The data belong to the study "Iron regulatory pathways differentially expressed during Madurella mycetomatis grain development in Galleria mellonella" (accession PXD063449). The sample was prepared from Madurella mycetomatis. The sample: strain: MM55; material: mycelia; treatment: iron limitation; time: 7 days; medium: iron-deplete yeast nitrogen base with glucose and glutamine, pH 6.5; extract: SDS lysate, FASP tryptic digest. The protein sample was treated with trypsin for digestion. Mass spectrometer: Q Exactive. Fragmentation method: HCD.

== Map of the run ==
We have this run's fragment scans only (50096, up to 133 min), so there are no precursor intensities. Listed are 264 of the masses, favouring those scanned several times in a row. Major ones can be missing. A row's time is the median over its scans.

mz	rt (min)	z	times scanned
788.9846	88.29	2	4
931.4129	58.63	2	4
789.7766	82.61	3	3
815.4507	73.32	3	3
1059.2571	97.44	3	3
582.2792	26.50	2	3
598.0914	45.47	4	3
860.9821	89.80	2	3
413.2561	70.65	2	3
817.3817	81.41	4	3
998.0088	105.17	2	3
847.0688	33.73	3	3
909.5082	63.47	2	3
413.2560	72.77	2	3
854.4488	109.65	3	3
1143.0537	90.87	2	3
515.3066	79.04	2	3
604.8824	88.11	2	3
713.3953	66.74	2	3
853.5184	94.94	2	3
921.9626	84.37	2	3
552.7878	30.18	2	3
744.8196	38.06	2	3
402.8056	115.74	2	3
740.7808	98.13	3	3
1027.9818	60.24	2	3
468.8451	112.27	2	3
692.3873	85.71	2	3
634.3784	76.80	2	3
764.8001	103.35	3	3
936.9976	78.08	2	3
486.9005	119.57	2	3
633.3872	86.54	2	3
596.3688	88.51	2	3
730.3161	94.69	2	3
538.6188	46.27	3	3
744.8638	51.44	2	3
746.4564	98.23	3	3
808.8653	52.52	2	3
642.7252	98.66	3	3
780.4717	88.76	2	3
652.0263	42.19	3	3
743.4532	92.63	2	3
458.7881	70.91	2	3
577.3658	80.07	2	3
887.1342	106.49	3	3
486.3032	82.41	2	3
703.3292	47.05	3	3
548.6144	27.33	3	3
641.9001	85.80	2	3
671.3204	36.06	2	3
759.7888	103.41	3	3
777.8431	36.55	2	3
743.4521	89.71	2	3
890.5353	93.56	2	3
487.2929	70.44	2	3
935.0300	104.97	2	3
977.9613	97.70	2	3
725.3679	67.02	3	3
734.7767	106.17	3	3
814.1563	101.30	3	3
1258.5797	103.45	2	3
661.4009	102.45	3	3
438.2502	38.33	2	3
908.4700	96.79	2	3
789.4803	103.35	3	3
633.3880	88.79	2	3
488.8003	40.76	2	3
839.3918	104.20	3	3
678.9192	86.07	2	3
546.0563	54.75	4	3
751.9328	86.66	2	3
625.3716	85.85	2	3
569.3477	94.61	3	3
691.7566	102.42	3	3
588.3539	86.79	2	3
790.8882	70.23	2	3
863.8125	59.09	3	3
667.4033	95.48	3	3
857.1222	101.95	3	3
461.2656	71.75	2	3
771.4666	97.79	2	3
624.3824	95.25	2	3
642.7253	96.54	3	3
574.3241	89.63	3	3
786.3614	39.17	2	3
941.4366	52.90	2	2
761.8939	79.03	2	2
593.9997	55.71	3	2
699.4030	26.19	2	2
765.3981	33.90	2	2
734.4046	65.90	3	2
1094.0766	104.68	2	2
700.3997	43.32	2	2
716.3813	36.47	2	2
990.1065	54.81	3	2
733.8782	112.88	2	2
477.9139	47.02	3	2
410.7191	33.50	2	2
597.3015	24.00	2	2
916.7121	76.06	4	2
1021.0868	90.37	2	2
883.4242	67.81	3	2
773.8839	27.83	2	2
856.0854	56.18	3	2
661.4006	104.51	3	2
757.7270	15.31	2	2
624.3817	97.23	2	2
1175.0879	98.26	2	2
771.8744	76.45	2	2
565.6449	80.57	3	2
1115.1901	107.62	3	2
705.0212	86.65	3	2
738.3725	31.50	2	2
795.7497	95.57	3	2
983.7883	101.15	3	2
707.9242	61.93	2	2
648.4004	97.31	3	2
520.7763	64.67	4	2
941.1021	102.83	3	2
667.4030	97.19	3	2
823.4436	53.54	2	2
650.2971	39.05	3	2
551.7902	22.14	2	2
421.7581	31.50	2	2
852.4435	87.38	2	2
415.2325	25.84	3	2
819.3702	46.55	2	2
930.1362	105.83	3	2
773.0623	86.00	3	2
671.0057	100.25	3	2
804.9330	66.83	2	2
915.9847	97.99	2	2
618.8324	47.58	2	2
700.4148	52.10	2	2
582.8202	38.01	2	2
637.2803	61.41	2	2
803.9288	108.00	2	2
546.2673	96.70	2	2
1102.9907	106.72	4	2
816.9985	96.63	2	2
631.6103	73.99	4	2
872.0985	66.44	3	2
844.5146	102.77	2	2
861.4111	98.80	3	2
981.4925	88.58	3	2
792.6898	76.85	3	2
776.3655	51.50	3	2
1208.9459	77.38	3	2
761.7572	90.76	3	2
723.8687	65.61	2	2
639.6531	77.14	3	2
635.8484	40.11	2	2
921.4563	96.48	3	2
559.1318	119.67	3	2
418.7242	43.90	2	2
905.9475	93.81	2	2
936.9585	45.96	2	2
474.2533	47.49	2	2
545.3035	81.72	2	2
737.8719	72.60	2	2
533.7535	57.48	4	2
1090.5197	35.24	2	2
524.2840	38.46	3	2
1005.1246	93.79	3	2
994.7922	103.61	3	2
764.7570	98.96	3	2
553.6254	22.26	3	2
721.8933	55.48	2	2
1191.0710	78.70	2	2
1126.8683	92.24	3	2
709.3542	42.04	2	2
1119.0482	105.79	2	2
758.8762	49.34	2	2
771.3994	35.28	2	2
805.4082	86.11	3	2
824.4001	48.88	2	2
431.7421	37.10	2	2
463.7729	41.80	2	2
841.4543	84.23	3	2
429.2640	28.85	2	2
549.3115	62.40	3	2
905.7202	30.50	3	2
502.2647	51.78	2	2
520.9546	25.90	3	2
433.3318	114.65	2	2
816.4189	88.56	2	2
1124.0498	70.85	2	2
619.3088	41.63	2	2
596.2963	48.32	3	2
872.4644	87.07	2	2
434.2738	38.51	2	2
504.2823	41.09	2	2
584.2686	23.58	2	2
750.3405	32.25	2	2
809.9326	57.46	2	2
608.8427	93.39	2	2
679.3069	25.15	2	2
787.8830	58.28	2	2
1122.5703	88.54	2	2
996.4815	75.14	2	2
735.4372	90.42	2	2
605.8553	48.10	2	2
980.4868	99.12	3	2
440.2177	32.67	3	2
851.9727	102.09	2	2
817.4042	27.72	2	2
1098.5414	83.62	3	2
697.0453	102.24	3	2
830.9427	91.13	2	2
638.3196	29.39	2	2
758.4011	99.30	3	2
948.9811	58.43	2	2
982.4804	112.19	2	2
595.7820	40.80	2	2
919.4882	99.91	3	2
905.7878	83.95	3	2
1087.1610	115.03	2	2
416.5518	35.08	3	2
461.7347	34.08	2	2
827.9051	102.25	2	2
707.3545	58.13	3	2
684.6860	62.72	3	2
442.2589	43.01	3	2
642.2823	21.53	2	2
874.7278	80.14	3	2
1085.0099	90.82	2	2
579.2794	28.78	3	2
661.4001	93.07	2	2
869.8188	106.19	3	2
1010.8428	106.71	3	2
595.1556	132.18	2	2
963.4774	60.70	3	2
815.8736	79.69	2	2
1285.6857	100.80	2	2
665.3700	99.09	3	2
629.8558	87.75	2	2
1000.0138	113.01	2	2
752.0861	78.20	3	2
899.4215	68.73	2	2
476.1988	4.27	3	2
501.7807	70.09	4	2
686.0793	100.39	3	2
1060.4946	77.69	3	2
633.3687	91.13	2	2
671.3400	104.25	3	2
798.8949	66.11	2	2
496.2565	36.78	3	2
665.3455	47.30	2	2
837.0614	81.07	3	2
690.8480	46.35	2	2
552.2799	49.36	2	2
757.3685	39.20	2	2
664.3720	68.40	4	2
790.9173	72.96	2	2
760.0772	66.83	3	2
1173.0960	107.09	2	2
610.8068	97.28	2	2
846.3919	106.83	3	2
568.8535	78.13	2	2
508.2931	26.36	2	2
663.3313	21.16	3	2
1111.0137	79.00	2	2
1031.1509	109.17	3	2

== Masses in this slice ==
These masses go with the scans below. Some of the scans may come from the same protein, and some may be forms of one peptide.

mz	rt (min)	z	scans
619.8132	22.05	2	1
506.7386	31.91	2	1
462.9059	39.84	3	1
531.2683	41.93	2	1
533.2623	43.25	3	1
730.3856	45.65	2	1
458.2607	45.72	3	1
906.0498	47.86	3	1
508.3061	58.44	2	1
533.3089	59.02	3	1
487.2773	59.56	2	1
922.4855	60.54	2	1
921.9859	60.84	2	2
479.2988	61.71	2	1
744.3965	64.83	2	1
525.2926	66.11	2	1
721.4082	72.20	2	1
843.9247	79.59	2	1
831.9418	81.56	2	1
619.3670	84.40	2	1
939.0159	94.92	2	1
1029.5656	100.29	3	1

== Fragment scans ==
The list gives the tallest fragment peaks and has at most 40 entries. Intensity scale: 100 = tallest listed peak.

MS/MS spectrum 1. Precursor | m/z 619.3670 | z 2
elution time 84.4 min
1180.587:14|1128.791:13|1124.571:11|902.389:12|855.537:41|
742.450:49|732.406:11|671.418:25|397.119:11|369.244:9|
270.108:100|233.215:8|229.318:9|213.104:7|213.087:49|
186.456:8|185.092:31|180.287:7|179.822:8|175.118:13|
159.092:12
Top hit: unknown

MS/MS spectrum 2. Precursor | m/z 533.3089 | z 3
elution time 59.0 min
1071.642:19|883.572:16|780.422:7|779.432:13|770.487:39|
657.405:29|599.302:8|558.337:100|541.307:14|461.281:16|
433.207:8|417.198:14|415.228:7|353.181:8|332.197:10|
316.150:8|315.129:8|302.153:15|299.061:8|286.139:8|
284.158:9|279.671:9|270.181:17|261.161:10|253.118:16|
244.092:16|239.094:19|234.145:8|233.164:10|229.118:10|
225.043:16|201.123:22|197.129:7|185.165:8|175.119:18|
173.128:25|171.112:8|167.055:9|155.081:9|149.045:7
Top hit: AGADLVGMILVPGTKR [0.99]
What each peak is:
1071.642:19 = y(10)|883.572:16 = y(8)|780.422:7 = ?|779.432:13 = ?|770.487:39 = y(7)|
657.405:29 = y(6)|599.302:8 = ?|558.337:100 = y(5)|541.307:14 = y(5)-NH3|461.281:16 = y(4)|
433.207:8 = ?|417.198:14 = ?|415.228:7 = ?|353.181:8 = ?|332.197:10 = ?|
316.150:8 = ?|315.129:8 = b(4)|302.153:15 = internal GMI|299.061:8 = ?|286.139:8 = ?|
284.158:9 = ?|279.671:9 = y(5)^2+|270.181:17 = internal LVG|261.161:10 = ?|253.118:16 = ?|
244.092:16 = internal GAD|239.094:19 = ?|234.145:8 = ?|233.164:10 = ?|229.118:10 = internal DL|
225.043:16 = ?|201.123:22 = internal DL-CO|197.129:7 = internal VP|185.165:8 = ?|175.119:18 = y(1)|
173.128:25 = ?|171.112:8 = ?|167.055:9 = ?|155.081:9 = internal PG|149.045:7 = ?

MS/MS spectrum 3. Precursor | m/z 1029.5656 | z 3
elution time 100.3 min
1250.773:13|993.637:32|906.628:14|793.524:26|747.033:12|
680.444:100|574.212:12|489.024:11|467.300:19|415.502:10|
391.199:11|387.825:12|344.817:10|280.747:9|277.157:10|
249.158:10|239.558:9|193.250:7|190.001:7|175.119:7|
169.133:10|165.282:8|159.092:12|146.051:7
Top hit: LYNLDIVQLHGDEPVEWASLIPVPVIR as its M+1 isotope [0.90]
What each peak is:
1250.773:13 = y(11)|993.637:32 = y(9)|906.628:14 = y(8)|793.524:26 = y(7)|747.033:12 = ?|
680.444:100 = y(6)|574.212:12 = ?|489.024:11 = ?|467.300:19 = y(4)-NH3|415.502:10 = ?|
391.199:11 = b(3)|387.825:12 = ?|344.817:10 = ?|280.747:9 = ?|277.157:10 = b(2)|
249.158:10 = a(2)|239.558:9 = ?|193.250:7 = ?|190.001:7 = ?|175.119:7 = y(1)|
169.133:10 = ?|165.282:8 = ?|159.092:12 = Imm-W|146.051:7 = ?

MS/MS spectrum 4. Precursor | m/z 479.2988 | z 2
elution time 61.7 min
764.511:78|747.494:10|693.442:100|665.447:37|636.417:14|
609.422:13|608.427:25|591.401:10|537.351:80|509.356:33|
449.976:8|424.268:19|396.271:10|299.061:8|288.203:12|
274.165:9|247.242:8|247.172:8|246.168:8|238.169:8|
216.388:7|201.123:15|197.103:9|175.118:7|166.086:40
Top hit: RGPLLVGVF [0.99]
What each peak is:
764.511:78 = ?|747.494:10 = ?|693.442:100 = b(7)|665.447:37 = a(7)|636.417:14 = b(6)|
609.422:13 = ?|608.427:25 = a(6)|591.401:10 = ?|537.351:80 = b(5)|509.356:33 = a(5)|
449.976:8 = ?|424.268:19 = b(4)|396.271:10 = a(4)|299.061:8 = ?|288.203:12 = ?|
274.165:9 = ?|247.242:8 = ?|247.172:8 = ?|246.168:8 = ?|238.169:8 = ?|
216.388:7 = ?|201.123:15 = ?|197.103:9 = b(2)-NH3|175.118:7 = ?|166.086:40 = y(1)

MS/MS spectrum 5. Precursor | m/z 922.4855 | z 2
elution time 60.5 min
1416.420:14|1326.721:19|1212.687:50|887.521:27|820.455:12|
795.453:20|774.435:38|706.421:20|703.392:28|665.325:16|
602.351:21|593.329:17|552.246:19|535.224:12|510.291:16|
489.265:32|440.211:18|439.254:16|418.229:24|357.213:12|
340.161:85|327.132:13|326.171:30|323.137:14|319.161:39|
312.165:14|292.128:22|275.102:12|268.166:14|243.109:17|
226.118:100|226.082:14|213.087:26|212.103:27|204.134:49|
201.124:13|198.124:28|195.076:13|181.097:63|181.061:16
Top hit: YQPQNPDIIATLAVDGK as its M+1 isotope [0.99]
What each peak is:
1416.420:14 = ?|1326.721:19 = y(13)|1212.687:50 = y(12)|887.521:27 = y(9)|820.455:12 = ?|
795.453:20 = ?|774.435:38 = y(8)|706.421:20 = ?|703.392:28 = y(7)|665.325:16 = internal PQNPDI|
602.351:21 = y(6)|593.329:17 = ?|552.246:19 = ?|535.224:12 = ?|510.291:16 = internal PDIIA|
489.265:32 = y(5)|440.211:18 = internal NPDI|439.254:16 = internal PDII|418.229:24 = y(4)|357.213:12 = internal ATLA|
340.161:85 = internal PQN|327.132:13 = internal NPD|326.171:30 = internal PDI|323.137:14 = ?|319.161:39 = y(3)|
312.165:14 = ?|292.128:22 = b(2)|275.102:12 = b(2)-NH3|268.166:14 = ?|243.109:17 = ?|
226.118:100 = ?|226.082:14 = ?|213.087:26 = ?|212.103:27 = ?|204.134:49 = y(2)|
201.124:13 = ?|198.124:28 = ?|195.076:13 = ?|181.097:63 = ?|181.061:16 = ?

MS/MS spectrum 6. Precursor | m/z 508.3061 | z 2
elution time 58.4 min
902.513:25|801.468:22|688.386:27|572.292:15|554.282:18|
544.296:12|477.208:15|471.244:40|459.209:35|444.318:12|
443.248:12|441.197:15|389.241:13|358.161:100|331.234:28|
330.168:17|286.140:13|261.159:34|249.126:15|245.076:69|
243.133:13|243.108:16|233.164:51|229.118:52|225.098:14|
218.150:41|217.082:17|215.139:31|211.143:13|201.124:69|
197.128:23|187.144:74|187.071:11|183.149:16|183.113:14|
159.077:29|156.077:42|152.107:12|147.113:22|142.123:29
Top hit: ITLDELIAK [0.99]
What each peak is:
902.513:25 = y(8)|801.468:22 = y(7)|688.386:27 = y(6)|572.292:15 = b(5)|554.282:18 = b(5)-H2O|
544.296:12 = a(5)|477.208:15 = ?|471.244:40 = internal LDEL|459.209:35 = internal TLDE|444.318:12 = y(4)|
443.248:12 = b(4)|441.197:15 = ?|389.241:13 = ?|358.161:100 = internal LDE|331.234:28 = y(3)|
330.168:17 = internal TLD|286.140:13 = ?|261.159:34 = ?|249.126:15 = ?|245.076:69 = ?|
243.133:13 = ?|243.108:16 = ?|233.164:51 = ?|229.118:52 = ?|225.098:14 = ?|
218.150:41 = y(2)|217.082:17 = ?|215.139:31 = b(2)|211.143:13 = ?|201.124:69 = y(2)-NH3|
197.128:23 = b(2)-H2O|187.144:74 = a(2)|187.071:11 = ?|183.149:16 = ?|183.113:14 = ?|
159.077:29 = ?|156.077:42 = ?|152.107:12 = ?|147.113:22 = y(1)|142.123:29 = ?

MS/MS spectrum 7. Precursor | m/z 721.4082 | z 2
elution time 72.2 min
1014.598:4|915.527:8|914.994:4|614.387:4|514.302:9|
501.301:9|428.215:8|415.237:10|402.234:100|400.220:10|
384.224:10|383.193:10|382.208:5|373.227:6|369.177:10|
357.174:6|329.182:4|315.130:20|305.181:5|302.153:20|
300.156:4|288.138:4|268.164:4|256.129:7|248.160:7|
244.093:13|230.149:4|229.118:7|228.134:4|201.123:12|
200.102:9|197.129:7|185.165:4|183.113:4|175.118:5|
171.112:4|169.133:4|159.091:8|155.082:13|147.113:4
Compared with scan 2, this peptide measures about 156.10 Da lighter. The peaks in common include that scan's b(4). Shifted by that mass: that scan's y(4) to 305.181 (y(3) here), y(5) to 402.234 (y(4) here), y(6) to 501.301 (y(5) here), y(7) to 614.387 (y(6) here), y(10) to 915.527 (y(9) here).
Top hit: AGADLVGMILVPGTK [0.99]
What each peak is:
1014.598:4 = y(10)|915.527:8 = y(9)|914.994:4 = ?|614.387:4 = y(6)|514.302:9 = ?|
501.301:9 = y(5)|428.215:8 = b(5)|415.237:10 = internal GMIL|402.234:100 = y(4)|400.220:10 = a(5)|
384.224:10 = y(4)-H2O|383.193:10 = ?|382.208:5 = ?|373.227:6 = ?|369.177:10 = ?|
357.174:6 = internal GADL|329.182:4 = ?|315.130:20 = b(4)|305.181:5 = y(3)|302.153:20 = internal GMI|
300.156:4 = internal ADL|288.138:4 = internal VGM|268.164:4 = ?|256.129:7 = internal PGT|248.160:7 = y(2)|
244.093:13 = internal GAD|230.149:4 = y(2)-H2O|229.118:7 = internal DL|228.134:4 = ?|201.123:12 = internal DL-CO|
200.102:9 = b(3)|197.129:7 = internal VP|185.165:4 = ?|183.113:4 = ?|175.118:5 = ?|
171.112:4 = ?|169.133:4 = internal VP-CO|159.091:8 = ?|155.082:13 = internal PG|147.113:4 = y(1)

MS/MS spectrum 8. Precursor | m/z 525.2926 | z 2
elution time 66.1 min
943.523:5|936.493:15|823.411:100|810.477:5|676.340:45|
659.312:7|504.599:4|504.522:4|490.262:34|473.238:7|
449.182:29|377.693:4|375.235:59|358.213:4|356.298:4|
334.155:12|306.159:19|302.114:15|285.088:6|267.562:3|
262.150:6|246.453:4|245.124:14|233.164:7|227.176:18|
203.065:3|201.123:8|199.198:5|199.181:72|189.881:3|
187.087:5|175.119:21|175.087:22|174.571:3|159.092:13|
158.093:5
Top hit: IIFWDISR [0.99]
What each peak is:
943.523:5 = ?|936.493:15 = y(7)|823.411:100 = y(6)|810.477:5 = ?|676.340:45 = y(5)|
659.312:7 = y(5)-NH3|504.599:4 = ?|504.522:4 = ?|490.262:34 = y(4)|473.238:7 = y(4)-NH3|
449.182:29 = internal FWD|377.693:4 = ?|375.235:59 = y(3)|358.213:4 = y(3)-NH3|356.298:4 = ?|
334.155:12 = internal FW|306.159:19 = internal FW-CO|302.114:15 = internal WD|285.088:6 = ?|267.562:3 = ?|
262.150:6 = y(2)|246.453:4 = ?|245.124:14 = y(2)-NH3|233.164:7 = ?|227.176:18 = b(2)|
203.065:3 = ?|201.123:8 = internal IS|199.198:5 = ?|199.181:72 = a(2)|189.881:3 = ?|
187.087:5 = ?|175.119:21 = y(1)|175.087:22 = ?|174.571:3 = ?|159.092:13 = Imm-W|
158.093:5 = y(1)-NH3

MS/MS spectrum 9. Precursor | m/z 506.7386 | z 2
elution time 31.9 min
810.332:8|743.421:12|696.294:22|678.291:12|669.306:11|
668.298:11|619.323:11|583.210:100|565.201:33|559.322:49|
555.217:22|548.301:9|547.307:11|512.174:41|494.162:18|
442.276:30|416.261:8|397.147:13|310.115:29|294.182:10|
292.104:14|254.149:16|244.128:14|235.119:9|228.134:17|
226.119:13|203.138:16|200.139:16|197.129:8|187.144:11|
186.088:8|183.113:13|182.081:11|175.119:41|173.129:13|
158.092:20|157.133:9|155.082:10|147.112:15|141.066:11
Top hit: DGHSDAINAL [0.99]
What each peak is:
810.332:8 = b(8)|743.421:12 = ?|696.294:22 = b(7)|678.291:12 = b(7)-H2O|669.306:11 = ?|
668.298:11 = a(7)|619.323:11 = ?|583.210:100 = b(6)|565.201:33 = b(6)-H2O|559.322:49 = ?|
555.217:22 = a(6)|548.301:9 = ?|547.307:11 = ?|512.174:41 = b(5)|494.162:18 = b(5)-H2O|
442.276:30 = ?|416.261:8 = ?|397.147:13 = b(4)|310.115:29 = b(3)|294.182:10 = ?|
292.104:14 = b(6)^2+|254.149:16 = ?|244.128:14 = ?|235.119:9 = ?|228.134:17 = internal IN|
226.119:13 = ?|203.138:16 = y(2)|200.139:16 = internal IN-CO|197.129:8 = ?|187.144:11 = ?|
186.088:8 = internal NA|183.113:13 = ?|182.081:11 = ?|175.119:41 = ?|173.129:13 = ?|
158.092:20 = internal NA-CO|157.133:9 = ?|155.082:10 = ?|147.112:15 = ?|141.066:11 = ?

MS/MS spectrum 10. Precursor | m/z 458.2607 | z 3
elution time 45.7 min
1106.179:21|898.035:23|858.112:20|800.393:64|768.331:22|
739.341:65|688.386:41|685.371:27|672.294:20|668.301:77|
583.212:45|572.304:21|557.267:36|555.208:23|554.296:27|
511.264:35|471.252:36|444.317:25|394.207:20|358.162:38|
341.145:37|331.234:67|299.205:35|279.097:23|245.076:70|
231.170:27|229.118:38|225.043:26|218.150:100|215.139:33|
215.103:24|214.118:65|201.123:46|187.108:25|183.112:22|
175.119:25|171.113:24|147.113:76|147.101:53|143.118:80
Relative to scan 6, the neutral mass is about 357.16 Da heavier. The peaks in common include that scan's y(1), y(2), y(3), y(4) and y(6). Shifted by that mass: scan 6's b(2) to 572.304 (b(5) here).
Top hit: NDKITLDELIAK [0.99]
What each peak is:
1106.179:21 = ?|898.035:23 = ?|858.112:20 = ?|800.393:64 = ?|768.331:22 = ?|
739.341:65 = ?|688.386:41 = y(6)|685.371:27 = ?|672.294:20 = ?|668.301:77 = ?|
583.212:45 = ?|572.304:21 = b(5)|557.267:36 = ?|555.208:23 = ?|554.296:27 = b(5)-H2O|
511.264:35 = ?|471.252:36 = b(4)|444.317:25 = y(4)|394.207:20 = ?|358.162:38 = internal LDE|
341.145:37 = b(3)-NH3|331.234:67 = y(3)|299.205:35 = ?|279.097:23 = ?|245.076:70 = ?|
231.170:27 = ?|229.118:38 = ?|225.043:26 = ?|218.150:100 = y(2)|215.139:33 = ?|
215.103:24 = ?|214.118:65 = ?|201.123:46 = y(2)-NH3|187.108:25 = ?|183.112:22 = ?|
175.119:25 = ?|171.113:24 = ?|147.113:76 = y(1)|147.101:53 = ?|143.118:80 = ?

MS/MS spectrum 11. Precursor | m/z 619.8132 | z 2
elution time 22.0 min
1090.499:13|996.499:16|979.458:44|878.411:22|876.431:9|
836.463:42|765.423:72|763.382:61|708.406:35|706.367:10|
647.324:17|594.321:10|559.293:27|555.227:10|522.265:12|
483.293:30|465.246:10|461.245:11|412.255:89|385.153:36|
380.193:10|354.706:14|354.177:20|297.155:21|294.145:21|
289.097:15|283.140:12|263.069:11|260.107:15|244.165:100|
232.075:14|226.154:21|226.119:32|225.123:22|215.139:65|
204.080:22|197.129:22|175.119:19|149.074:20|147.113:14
Top hit: ELC(cam)AGPQAPAPK [0.99]
What each peak is:
1090.499:13 = ?|996.499:16 = y(10)|979.458:44 = y(10)-NH3|878.411:22 = ?|876.431:9 = ?|
836.463:42 = y(9)|765.423:72 = y(8)|763.382:61 = ?|708.406:35 = y(7)|706.367:10 = ?|
647.324:17 = ?|594.321:10 = y(6)-NH3|559.293:27 = ?|555.227:10 = ?|522.265:12 = ?|
483.293:30 = y(5)|465.246:10 = internal PQAPA|461.245:11 = ?|412.255:89 = y(4)|385.153:36 = b(3)-H2O|
380.193:10 = ?|354.706:14 = y(7)^2+|354.177:20 = internal AGPQ|297.155:21 = internal PQA|294.145:21 = ?|
289.097:15 = internal C(cam)AG|283.140:12 = internal GPQ|263.069:11 = ?|260.107:15 = ?|244.165:100 = y(2)|
232.075:14 = internal C(cam)A|226.154:21 = y(2)-H2O|226.119:32 = internal PQ|225.123:22 = b(2)-H2O|215.139:65 = a(2)|
204.080:22 = internal C(cam)A-CO|197.129:22 = ?|175.119:19 = ?|149.074:20 = ?|147.113:14 = y(1)

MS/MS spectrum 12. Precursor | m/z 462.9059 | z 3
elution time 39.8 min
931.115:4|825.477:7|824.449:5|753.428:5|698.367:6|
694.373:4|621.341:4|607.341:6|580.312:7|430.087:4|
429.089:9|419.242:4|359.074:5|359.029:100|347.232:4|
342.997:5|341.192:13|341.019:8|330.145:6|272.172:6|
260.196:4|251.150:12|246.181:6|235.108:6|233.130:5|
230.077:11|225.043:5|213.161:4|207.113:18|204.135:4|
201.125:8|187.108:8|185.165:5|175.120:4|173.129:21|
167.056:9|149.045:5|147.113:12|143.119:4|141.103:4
Top hit: GGDVSFAGEILHGK [0.85]
What each peak is:
931.115:4 = ?|825.477:7 = ?|824.449:5 = ?|753.428:5 = y(7)|698.367:6 = ?|
694.373:4 = ?|621.341:4 = ?|607.341:6 = ?|580.312:7 = ?|430.087:4 = ?|
429.089:9 = ?|419.242:4 = ?|359.074:5 = ?|359.029:100 = ?|347.232:4 = ?|
342.997:5 = ?|341.192:13 = y(3)|341.019:8 = ?|330.145:6 = ?|272.172:6 = ?|
260.196:4 = ?|251.150:12 = ?|246.181:6 = ?|235.108:6 = ?|233.130:5 = ?|
230.077:11 = b(3)|225.043:5 = ?|213.161:4 = ?|207.113:18 = ?|204.135:4 = y(2)|
201.125:8 = ?|187.108:8 = y(2)-NH3|185.165:5 = ?|175.120:4 = ?|173.129:21 = ?|
167.056:9 = ?|149.045:5 = ?|147.113:12 = y(1)|143.119:4 = ?|141.103:4 = ?

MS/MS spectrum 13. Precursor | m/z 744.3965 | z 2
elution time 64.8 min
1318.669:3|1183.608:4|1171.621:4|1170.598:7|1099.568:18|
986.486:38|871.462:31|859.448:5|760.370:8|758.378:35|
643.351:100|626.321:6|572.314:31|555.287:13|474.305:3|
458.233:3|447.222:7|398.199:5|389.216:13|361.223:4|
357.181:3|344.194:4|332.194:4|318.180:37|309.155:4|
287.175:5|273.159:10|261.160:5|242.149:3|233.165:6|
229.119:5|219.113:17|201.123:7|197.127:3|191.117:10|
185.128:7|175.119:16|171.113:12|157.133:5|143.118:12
Top hit: GIFALDIDAPTQAR [0.99]
What each peak is:
1318.669:3 = ?|1183.608:4 = ?|1171.621:4 = ?|1170.598:7 = y(11)|1099.568:18 = y(10)|
986.486:38 = y(9)|871.462:31 = y(8)|859.448:5 = ?|760.370:8 = ?|758.378:35 = y(7)|
643.351:100 = y(6)|626.321:6 = y(6)-NH3|572.314:31 = y(5)|555.287:13 = y(5)-NH3|474.305:3 = ?|
458.233:3 = y(4)-NH3|447.222:7 = internal FALD|398.199:5 = ?|389.216:13 = b(4)|361.223:4 = a(4)|
357.181:3 = ?|344.194:4 = ?|332.194:4 = internal IFA|318.180:37 = b(3)|309.155:4 = ?|
287.175:5 = ?|273.159:10 = ?|261.160:5 = internal IF|242.149:3 = ?|233.165:6 = internal IF-CO|
229.119:5 = internal LD|219.113:17 = internal FA|201.123:7 = internal LD-CO|197.127:3 = ?|191.117:10 = internal FA-CO|
185.128:7 = internal AL|175.119:16 = y(1)|171.113:12 = b(2)|157.133:5 = internal AL-CO|143.118:12 = a(2)

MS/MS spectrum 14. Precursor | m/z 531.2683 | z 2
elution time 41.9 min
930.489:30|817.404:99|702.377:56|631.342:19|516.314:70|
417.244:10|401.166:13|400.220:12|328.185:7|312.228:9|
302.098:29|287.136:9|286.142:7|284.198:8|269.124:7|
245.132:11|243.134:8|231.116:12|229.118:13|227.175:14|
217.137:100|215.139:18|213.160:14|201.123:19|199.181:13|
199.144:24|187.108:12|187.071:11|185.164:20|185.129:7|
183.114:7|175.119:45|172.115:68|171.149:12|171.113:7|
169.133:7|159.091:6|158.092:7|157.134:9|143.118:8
Top hit: MLDADVLER [0.99]
What each peak is:
930.489:30 = y(8)|817.404:99 = y(7)|702.377:56 = y(6)|631.342:19 = y(5)|516.314:70 = y(4)|
417.244:10 = y(3)|401.166:13 = internal DADV|400.220:12 = y(3)-NH3|328.185:7 = internal DVL|312.228:9 = ?|
302.098:29 = internal DAD|287.136:9 = y(2)-NH3|286.142:7 = internal ADV|284.198:8 = ?|269.124:7 = ?|
245.132:11 = b(2)|243.134:8 = internal LE|231.116:12 = ?|229.118:13 = internal LD|227.175:14 = ?|
217.137:100 = a(2)|215.139:18 = internal LE-CO|213.160:14 = internal VL|201.123:19 = internal LD-CO|199.181:13 = ?|
199.144:24 = ?|187.108:12 = ?|187.071:11 = internal DA|185.164:20 = internal VL-CO|185.129:7 = ?|
183.114:7 = ?|175.119:45 = y(1)|172.115:68 = ?|171.149:12 = ?|171.113:7 = ?|
169.133:7 = ?|159.091:6 = ?|158.092:7 = y(1)-NH3|157.134:9 = ?|143.118:8 = ?

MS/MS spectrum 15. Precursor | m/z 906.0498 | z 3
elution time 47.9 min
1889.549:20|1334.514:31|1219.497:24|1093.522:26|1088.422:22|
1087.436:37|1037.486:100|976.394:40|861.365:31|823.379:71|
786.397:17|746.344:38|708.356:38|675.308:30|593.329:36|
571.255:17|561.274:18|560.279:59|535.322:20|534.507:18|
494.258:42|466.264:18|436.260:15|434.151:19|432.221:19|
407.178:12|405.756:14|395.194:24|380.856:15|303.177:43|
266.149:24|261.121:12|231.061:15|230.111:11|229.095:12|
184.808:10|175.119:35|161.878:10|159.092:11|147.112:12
Top hit: PPAEVVDDVDVNMDDQDDADQEQR as its M+1 isotope [0.99]
What each peak is:
1889.549:20 = ?|1334.514:31 = y(11)|1219.497:24 = y(10)|1093.522:26 = ?|1088.422:22 = ?|
1087.436:37 = y(9)-NH3|1037.486:100 = b(10)|976.394:40 = y(8)|861.365:31 = y(7)|823.379:71 = b(8)|
786.397:17 = ?|746.344:38 = y(6)|708.356:38 = b(7)|675.308:30 = y(5)|593.329:36 = b(6)|
571.255:17 = ?|561.274:18 = ?|560.279:59 = y(4)|535.322:20 = ?|534.507:18 = ?|
494.258:42 = b(5)|466.264:18 = a(5)|436.260:15 = ?|434.151:19 = ?|432.221:19 = y(3)|
407.178:12 = ?|405.756:14 = ?|395.194:24 = b(4)|380.856:15 = ?|303.177:43 = y(2)|
266.149:24 = b(3)|261.121:12 = ?|231.061:15 = internal DD|230.111:11 = ?|229.095:12 = ?|
184.808:10 = ?|175.119:35 = y(1)|161.878:10 = ?|159.092:11 = ?|147.112:12 = ?

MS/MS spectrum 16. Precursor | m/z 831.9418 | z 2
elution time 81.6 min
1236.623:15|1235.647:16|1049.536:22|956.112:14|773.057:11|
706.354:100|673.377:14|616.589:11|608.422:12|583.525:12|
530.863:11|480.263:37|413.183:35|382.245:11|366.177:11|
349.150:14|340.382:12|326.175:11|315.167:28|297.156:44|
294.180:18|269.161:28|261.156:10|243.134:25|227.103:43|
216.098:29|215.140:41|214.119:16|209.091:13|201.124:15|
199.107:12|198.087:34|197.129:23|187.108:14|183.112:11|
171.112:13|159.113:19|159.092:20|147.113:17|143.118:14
Top hit: GASVISVLTEPEWFK [0.99]
What each peak is:
1236.623:15 = ?|1235.647:16 = y(10)|1049.536:22 = y(8)|956.112:14 = ?|773.057:11 = ?|
706.354:100 = y(5)|673.377:14 = ?|616.589:11 = ?|608.422:12 = ?|583.525:12 = ?|
530.863:11 = ?|480.263:37 = y(3)|413.183:35 = internal PEW|382.245:11 = ?|366.177:11 = ?|
349.150:14 = ?|340.382:12 = ?|326.175:11 = ?|315.167:28 = b(4)|297.156:44 = b(4)-H2O|
294.180:18 = y(2)|269.161:28 = ?|261.156:10 = ?|243.134:25 = ?|227.103:43 = internal EP|
216.098:29 = b(3)|215.140:41 = internal LT|214.119:16 = ?|209.091:13 = internal EP-H2O|201.124:15 = internal IS|
199.107:12 = internal EP-CO|198.087:34 = b(3)-H2O|197.129:23 = internal LT-H2O|187.108:14 = internal SV|183.112:11 = internal IS-H2O|
171.112:13 = ?|159.113:19 = internal SV-CO|159.092:20 = Imm-W|147.113:17 = y(1)|143.118:14 = ?

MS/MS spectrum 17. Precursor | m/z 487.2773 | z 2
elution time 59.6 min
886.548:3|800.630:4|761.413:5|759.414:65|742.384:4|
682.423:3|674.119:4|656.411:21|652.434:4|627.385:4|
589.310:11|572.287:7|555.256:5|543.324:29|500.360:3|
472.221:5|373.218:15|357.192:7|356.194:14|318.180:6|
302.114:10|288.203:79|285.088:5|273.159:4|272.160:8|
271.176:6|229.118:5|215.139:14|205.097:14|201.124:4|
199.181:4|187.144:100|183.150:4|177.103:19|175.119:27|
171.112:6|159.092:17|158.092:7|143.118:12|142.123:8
Top hit: TIGIWDLR [0.98]
What each peak is:
886.548:3 = ?|800.630:4 = ?|761.413:5 = ?|759.414:65 = y(6)|742.384:4 = y(6)-NH3|
682.423:3 = ?|674.119:4 = ?|656.411:21 = ?|652.434:4 = ?|627.385:4 = ?|
589.310:11 = y(4)|572.287:7 = y(4)-NH3|555.256:5 = ?|543.324:29 = ?|500.360:3 = ?|
472.221:5 = internal GIWD|373.218:15 = ?|357.192:7 = internal GIW|356.194:14 = ?|318.180:6 = ?|
302.114:10 = internal WD|288.203:79 = y(2)|285.088:5 = ?|273.159:4 = ?|272.160:8 = b(3)|
271.176:6 = y(2)-NH3|229.118:5 = internal DL|215.139:14 = b(2)|205.097:14 = ?|201.124:4 = internal DL-CO|
199.181:4 = ?|187.144:100 = a(2)|183.150:4 = ?|177.103:19 = ?|175.119:27 = y(1)|
171.112:6 = internal IG|159.092:17 = Imm-W|158.092:7 = y(1)-NH3|143.118:12 = internal IG-CO|142.123:8 = ?

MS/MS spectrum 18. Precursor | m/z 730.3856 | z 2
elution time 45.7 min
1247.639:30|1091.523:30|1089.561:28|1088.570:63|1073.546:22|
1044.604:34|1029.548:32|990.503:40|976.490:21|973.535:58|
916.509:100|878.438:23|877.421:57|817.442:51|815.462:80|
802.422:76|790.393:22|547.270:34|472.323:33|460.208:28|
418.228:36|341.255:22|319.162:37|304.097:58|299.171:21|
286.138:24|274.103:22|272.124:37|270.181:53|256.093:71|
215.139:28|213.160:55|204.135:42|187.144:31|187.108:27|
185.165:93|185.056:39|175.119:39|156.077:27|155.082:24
Top hit: VLGVDVSSGVEVDGK [0.99]
What each peak is:
1247.639:30 = ?|1091.523:30 = y(11)|1089.561:28 = ?|1088.570:63 = ?|1073.546:22 = ?|
1044.604:34 = ?|1029.548:32 = ?|990.503:40 = ?|976.490:21 = y(10)|973.535:58 = ?|
916.509:100 = ?|878.438:23 = ?|877.421:57 = y(9)|817.442:51 = ?|815.462:80 = ?|
802.422:76 = ?|790.393:22 = y(8)|547.270:34 = y(5)|472.323:33 = ?|460.208:28 = ?|
418.228:36 = y(4)|341.255:22 = ?|319.162:37 = y(3)|304.097:58 = ?|299.171:21 = ?|
286.138:24 = internal GVE|274.103:22 = ?|272.124:37 = internal GVD|270.181:53 = b(3)|256.093:71 = ?|
215.139:28 = ?|213.160:55 = b(2)|204.135:42 = y(2)|187.144:31 = ?|187.108:27 = y(2)-NH3|
185.165:93 = a(2)|185.056:39 = ?|175.119:39 = ?|156.077:27 = ?|155.082:24 = ?
Probable co-eluting peptide: DSAVDGTPTLSELR, 2+, precursor 730.86. Ions: y(1) 175.119, b(3) 274.103, y(7) 815.462, y(8) 916.509, y(9) 973.535

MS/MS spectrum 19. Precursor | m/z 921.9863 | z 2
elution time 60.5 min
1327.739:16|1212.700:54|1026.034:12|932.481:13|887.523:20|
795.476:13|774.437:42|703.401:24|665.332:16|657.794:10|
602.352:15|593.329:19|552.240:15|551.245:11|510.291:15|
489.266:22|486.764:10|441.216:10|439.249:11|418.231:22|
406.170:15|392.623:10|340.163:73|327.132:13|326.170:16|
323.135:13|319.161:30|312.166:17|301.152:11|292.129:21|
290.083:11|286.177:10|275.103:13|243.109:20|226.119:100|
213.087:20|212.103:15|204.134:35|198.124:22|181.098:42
Top hit: YQPQNPDIIATLAVDGK [0.99]
What each peak is:
1327.739:16 = ?|1212.700:54 = y(12)|1026.034:12 = ?|932.481:13 = ?|887.523:20 = y(9)|
795.476:13 = ?|774.437:42 = y(8)|703.401:24 = y(7)|665.332:16 = ?|657.794:10 = ?|
602.352:15 = y(6)|593.329:19 = ?|552.240:15 = internal PQNPD|551.245:11 = ?|510.291:15 = internal PDIIA|
489.266:22 = y(5)|486.764:10 = ?|441.216:10 = ?|439.249:11 = ?|418.231:22 = y(4)|
406.170:15 = ?|392.623:10 = ?|340.163:73 = internal PQN|327.132:13 = internal NPD|326.170:16 = internal PDI|
323.135:13 = ?|319.161:30 = y(3)|312.166:17 = ?|301.152:11 = y(3)-H2O|292.129:21 = b(2)|
290.083:11 = ?|286.177:10 = internal IAT|275.103:13 = b(2)-NH3|243.109:20 = ?|226.119:100 = ?|
213.087:20 = ?|212.103:15 = ?|204.134:35 = y(2)|198.124:22 = ?|181.098:42 = ?

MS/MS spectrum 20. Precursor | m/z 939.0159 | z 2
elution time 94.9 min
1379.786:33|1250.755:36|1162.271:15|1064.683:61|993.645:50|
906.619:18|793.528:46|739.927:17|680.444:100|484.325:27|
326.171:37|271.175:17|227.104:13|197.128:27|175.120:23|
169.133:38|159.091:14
Top hit: GDEPVEWASLIPVPVIR [0.99]
What each peak is:
1379.786:33 = y(12)|1250.755:36 = y(11)|1162.271:15 = ?|1064.683:61 = y(10)|993.645:50 = y(9)|
906.619:18 = y(8)|793.528:46 = y(7)|739.927:17 = y(13)^2+|680.444:100 = y(6)|484.325:27 = y(4)|
326.171:37 = internal EPV|271.175:17 = y(2)-NH3|227.104:13 = internal EP|197.128:27 = internal PV|175.120:23 = y(1)|
169.133:38 = internal PV-CO|159.091:14 = Imm-W

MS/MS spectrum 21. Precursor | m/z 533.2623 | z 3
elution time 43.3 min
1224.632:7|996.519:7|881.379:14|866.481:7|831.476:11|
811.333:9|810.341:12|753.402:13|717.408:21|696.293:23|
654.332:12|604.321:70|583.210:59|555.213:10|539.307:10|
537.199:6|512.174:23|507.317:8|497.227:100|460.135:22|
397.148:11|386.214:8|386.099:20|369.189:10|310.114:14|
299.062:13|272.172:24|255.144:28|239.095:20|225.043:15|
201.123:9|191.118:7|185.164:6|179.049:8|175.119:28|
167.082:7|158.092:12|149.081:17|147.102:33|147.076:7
Relative to scan 9, this peptide measures about 585.30 Da heavier. Recurring here: scan 9's b(3), b(4), b(5), b(6), b(7) and b(8).
Top hit: DGHSDAINALAFNPR [0.99]
What each peak is:
1224.632:7 = ?|996.519:7 = ?|881.379:14 = b(9)|866.481:7 = ?|831.476:11 = ?|
811.333:9 = ?|810.341:12 = b(8)|753.402:13 = ?|717.408:21 = y(6)|696.293:23 = b(7)|
654.332:12 = ?|604.321:70 = y(5)|583.210:59 = b(6)|555.213:10 = a(6)|539.307:10 = ?|
537.199:6 = ?|512.174:23 = b(5)|507.317:8 = ?|497.227:100 = ?|460.135:22 = ?|
397.148:11 = b(4)|386.214:8 = y(3)|386.099:20 = ?|369.189:10 = y(3)-NH3|310.114:14 = b(3)|
299.062:13 = ?|272.172:24 = y(2)|255.144:28 = y(2)-NH3|239.095:20 = ?|225.043:15 = ?|
201.123:9 = ?|191.118:7 = ?|185.164:6 = ?|179.049:8 = ?|175.119:28 = y(1)|
167.082:7 = ?|158.092:12 = y(1)-NH3|149.081:17 = ?|147.102:33 = ?|147.076:7 = ?
Probable co-eluting peptide: SSVPSAAELVDNIHR, 3+, precursor 532.28. Ions: y(4) 539.307, y(5) 654.332, y(6) 753.402, y(7) 866.481, y(11) 1224.632

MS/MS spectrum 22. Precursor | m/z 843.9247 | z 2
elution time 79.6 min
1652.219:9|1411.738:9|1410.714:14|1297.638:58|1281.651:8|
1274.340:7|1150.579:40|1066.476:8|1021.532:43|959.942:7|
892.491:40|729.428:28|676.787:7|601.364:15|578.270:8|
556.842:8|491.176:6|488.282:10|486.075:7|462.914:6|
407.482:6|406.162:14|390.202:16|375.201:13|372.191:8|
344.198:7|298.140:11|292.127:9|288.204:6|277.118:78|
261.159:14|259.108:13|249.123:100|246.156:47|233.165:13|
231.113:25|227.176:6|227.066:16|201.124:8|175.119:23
Top hit: EFIFEEYQILEAR [0.99]
What each peak is:
1652.219:9 = ?|1411.738:9 = ?|1410.714:14 = y(11)|1297.638:58 = y(10)|1281.651:8 = ?|
1274.340:7 = ?|1150.579:40 = y(9)|1066.476:8 = ?|1021.532:43 = y(8)|959.942:7 = ?|
892.491:40 = y(7)|729.428:28 = y(6)|676.787:7 = ?|601.364:15 = y(5)|578.270:8 = ?|
556.842:8 = ?|491.176:6 = ?|488.282:10 = y(4)|486.075:7 = ?|462.914:6 = ?|
407.482:6 = ?|406.162:14 = internal FEE|390.202:16 = b(3)|375.201:13 = y(3)|372.191:8 = b(3)-H2O|
344.198:7 = ?|298.140:11 = ?|292.127:9 = internal YQ|288.204:6 = ?|277.118:78 = b(2)|
261.159:14 = internal FI|259.108:13 = b(2)-H2O|249.123:100 = a(2)|246.156:47 = y(2)|233.165:13 = internal FI-CO|
231.113:25 = ?|227.176:6 = internal IL|227.066:16 = ?|201.124:8 = ?|175.119:23 = y(1)

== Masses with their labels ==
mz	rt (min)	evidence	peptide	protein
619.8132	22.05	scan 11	ELC(cam)AGPQAPAPK	Multifunctional tryptophan biosynthesis protein (A0A175W6V1)
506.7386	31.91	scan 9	DGHSDAINAL	Histone acetyltransferase type B subunit 2 (A0A175WCK2)
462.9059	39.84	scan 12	GGDVSFAGEILHGK	Multifunctional tryptophan biosynthesis protein (A0A175W6V1)
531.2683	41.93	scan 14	MLDADVLER	Multifunctional tryptophan biosynthesis protein (A0A175W6V1)
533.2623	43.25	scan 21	DGHSDAINALAFNPR	Histone acetyltransferase type B subunit 2 (A0A175WCK2)
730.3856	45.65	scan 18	VLGVDVSSGVEVDGK	Multifunctional tryptophan biosynthesis protein (A0A175W6V1)
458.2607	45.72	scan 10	NDKITLDELIAK	Multifunctional tryptophan biosynthesis protein (A0A175W6V1)
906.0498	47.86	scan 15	PPAEVVDDVDVNMDDQDDADQEQR as its M+1 isotope	Histone acetyltransferase type B subunit 2 (A0A175WCK2)
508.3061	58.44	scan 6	ITLDELIAK	Multifunctional tryptophan biosynthesis protein (A0A175W6V1)
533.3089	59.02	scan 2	AGADLVGMILVPGTKR	Multifunctional tryptophan biosynthesis protein (A0A175W6V1)
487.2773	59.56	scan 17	TIGIWDLR	Histone acetyltransferase type B subunit 2 (A0A175WCK2)
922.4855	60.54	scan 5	YQPQNPDIIATLAVDGK as its M+1 isotope	Histone acetyltransferase type B subunit 2 (A0A175WCK2)
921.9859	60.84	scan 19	YQPQNPDIIATLAVDGK	Histone acetyltransferase type B subunit 2 (A0A175WCK2)
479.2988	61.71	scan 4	RGPLLVGVF	Multifunctional tryptophan biosynthesis protein (A0A175W6V1)
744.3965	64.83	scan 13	GIFALDIDAPTQAR	Multifunctional tryptophan biosynthesis protein (A0A175W6V1)
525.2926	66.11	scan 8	IIFWDISR	Histone acetyltransferase type B subunit 2 (A0A175WCK2)
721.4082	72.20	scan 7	AGADLVGMILVPGTK	Multifunctional tryptophan biosynthesis protein (A0A175W6V1)
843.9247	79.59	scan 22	EFIFEEYQILEAR	Multifunctional tryptophan biosynthesis protein (A0A175W6V1)
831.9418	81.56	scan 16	GASVISVLTEPEWFK	Multifunctional tryptophan biosynthesis protein (A0A175W6V1)
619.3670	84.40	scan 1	unassigned	-
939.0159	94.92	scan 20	GDEPVEWASLIPVPVIR	Multifunctional tryptophan biosynthesis protein (A0A175W6V1)
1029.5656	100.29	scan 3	LYNLDIVQLHGDEPVEWASLIPVPVIR as its M+1 isotope	Multifunctional tryptophan biosynthesis protein (A0A175W6V1)

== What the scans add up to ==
- Scans 2, 3, 4, 6, 7, 10, 11, 12, 13, 14, 16, 18, 20 and 22: 14 peptides of Multifunctional tryptophan biosynthesis protein (MMYC01_204301, A0A175W6V1). These scans cover residues 55-66, 115-128, 311-324, 330-344, 370-382, 395-403, 507-518, 543-558, 604-612, 626-652 and 724-738 of its 755 residues.
- Scans 5, 8, 9, 15, 17, 19 and 21: 6 peptides of Histone acetyltransferase type B subunit 2 (MMYC01_201462, A0A175WCK2). These scans cover residues 2-25, 149-165, 286-300, 313-320 and 358-365 of its 441 residues.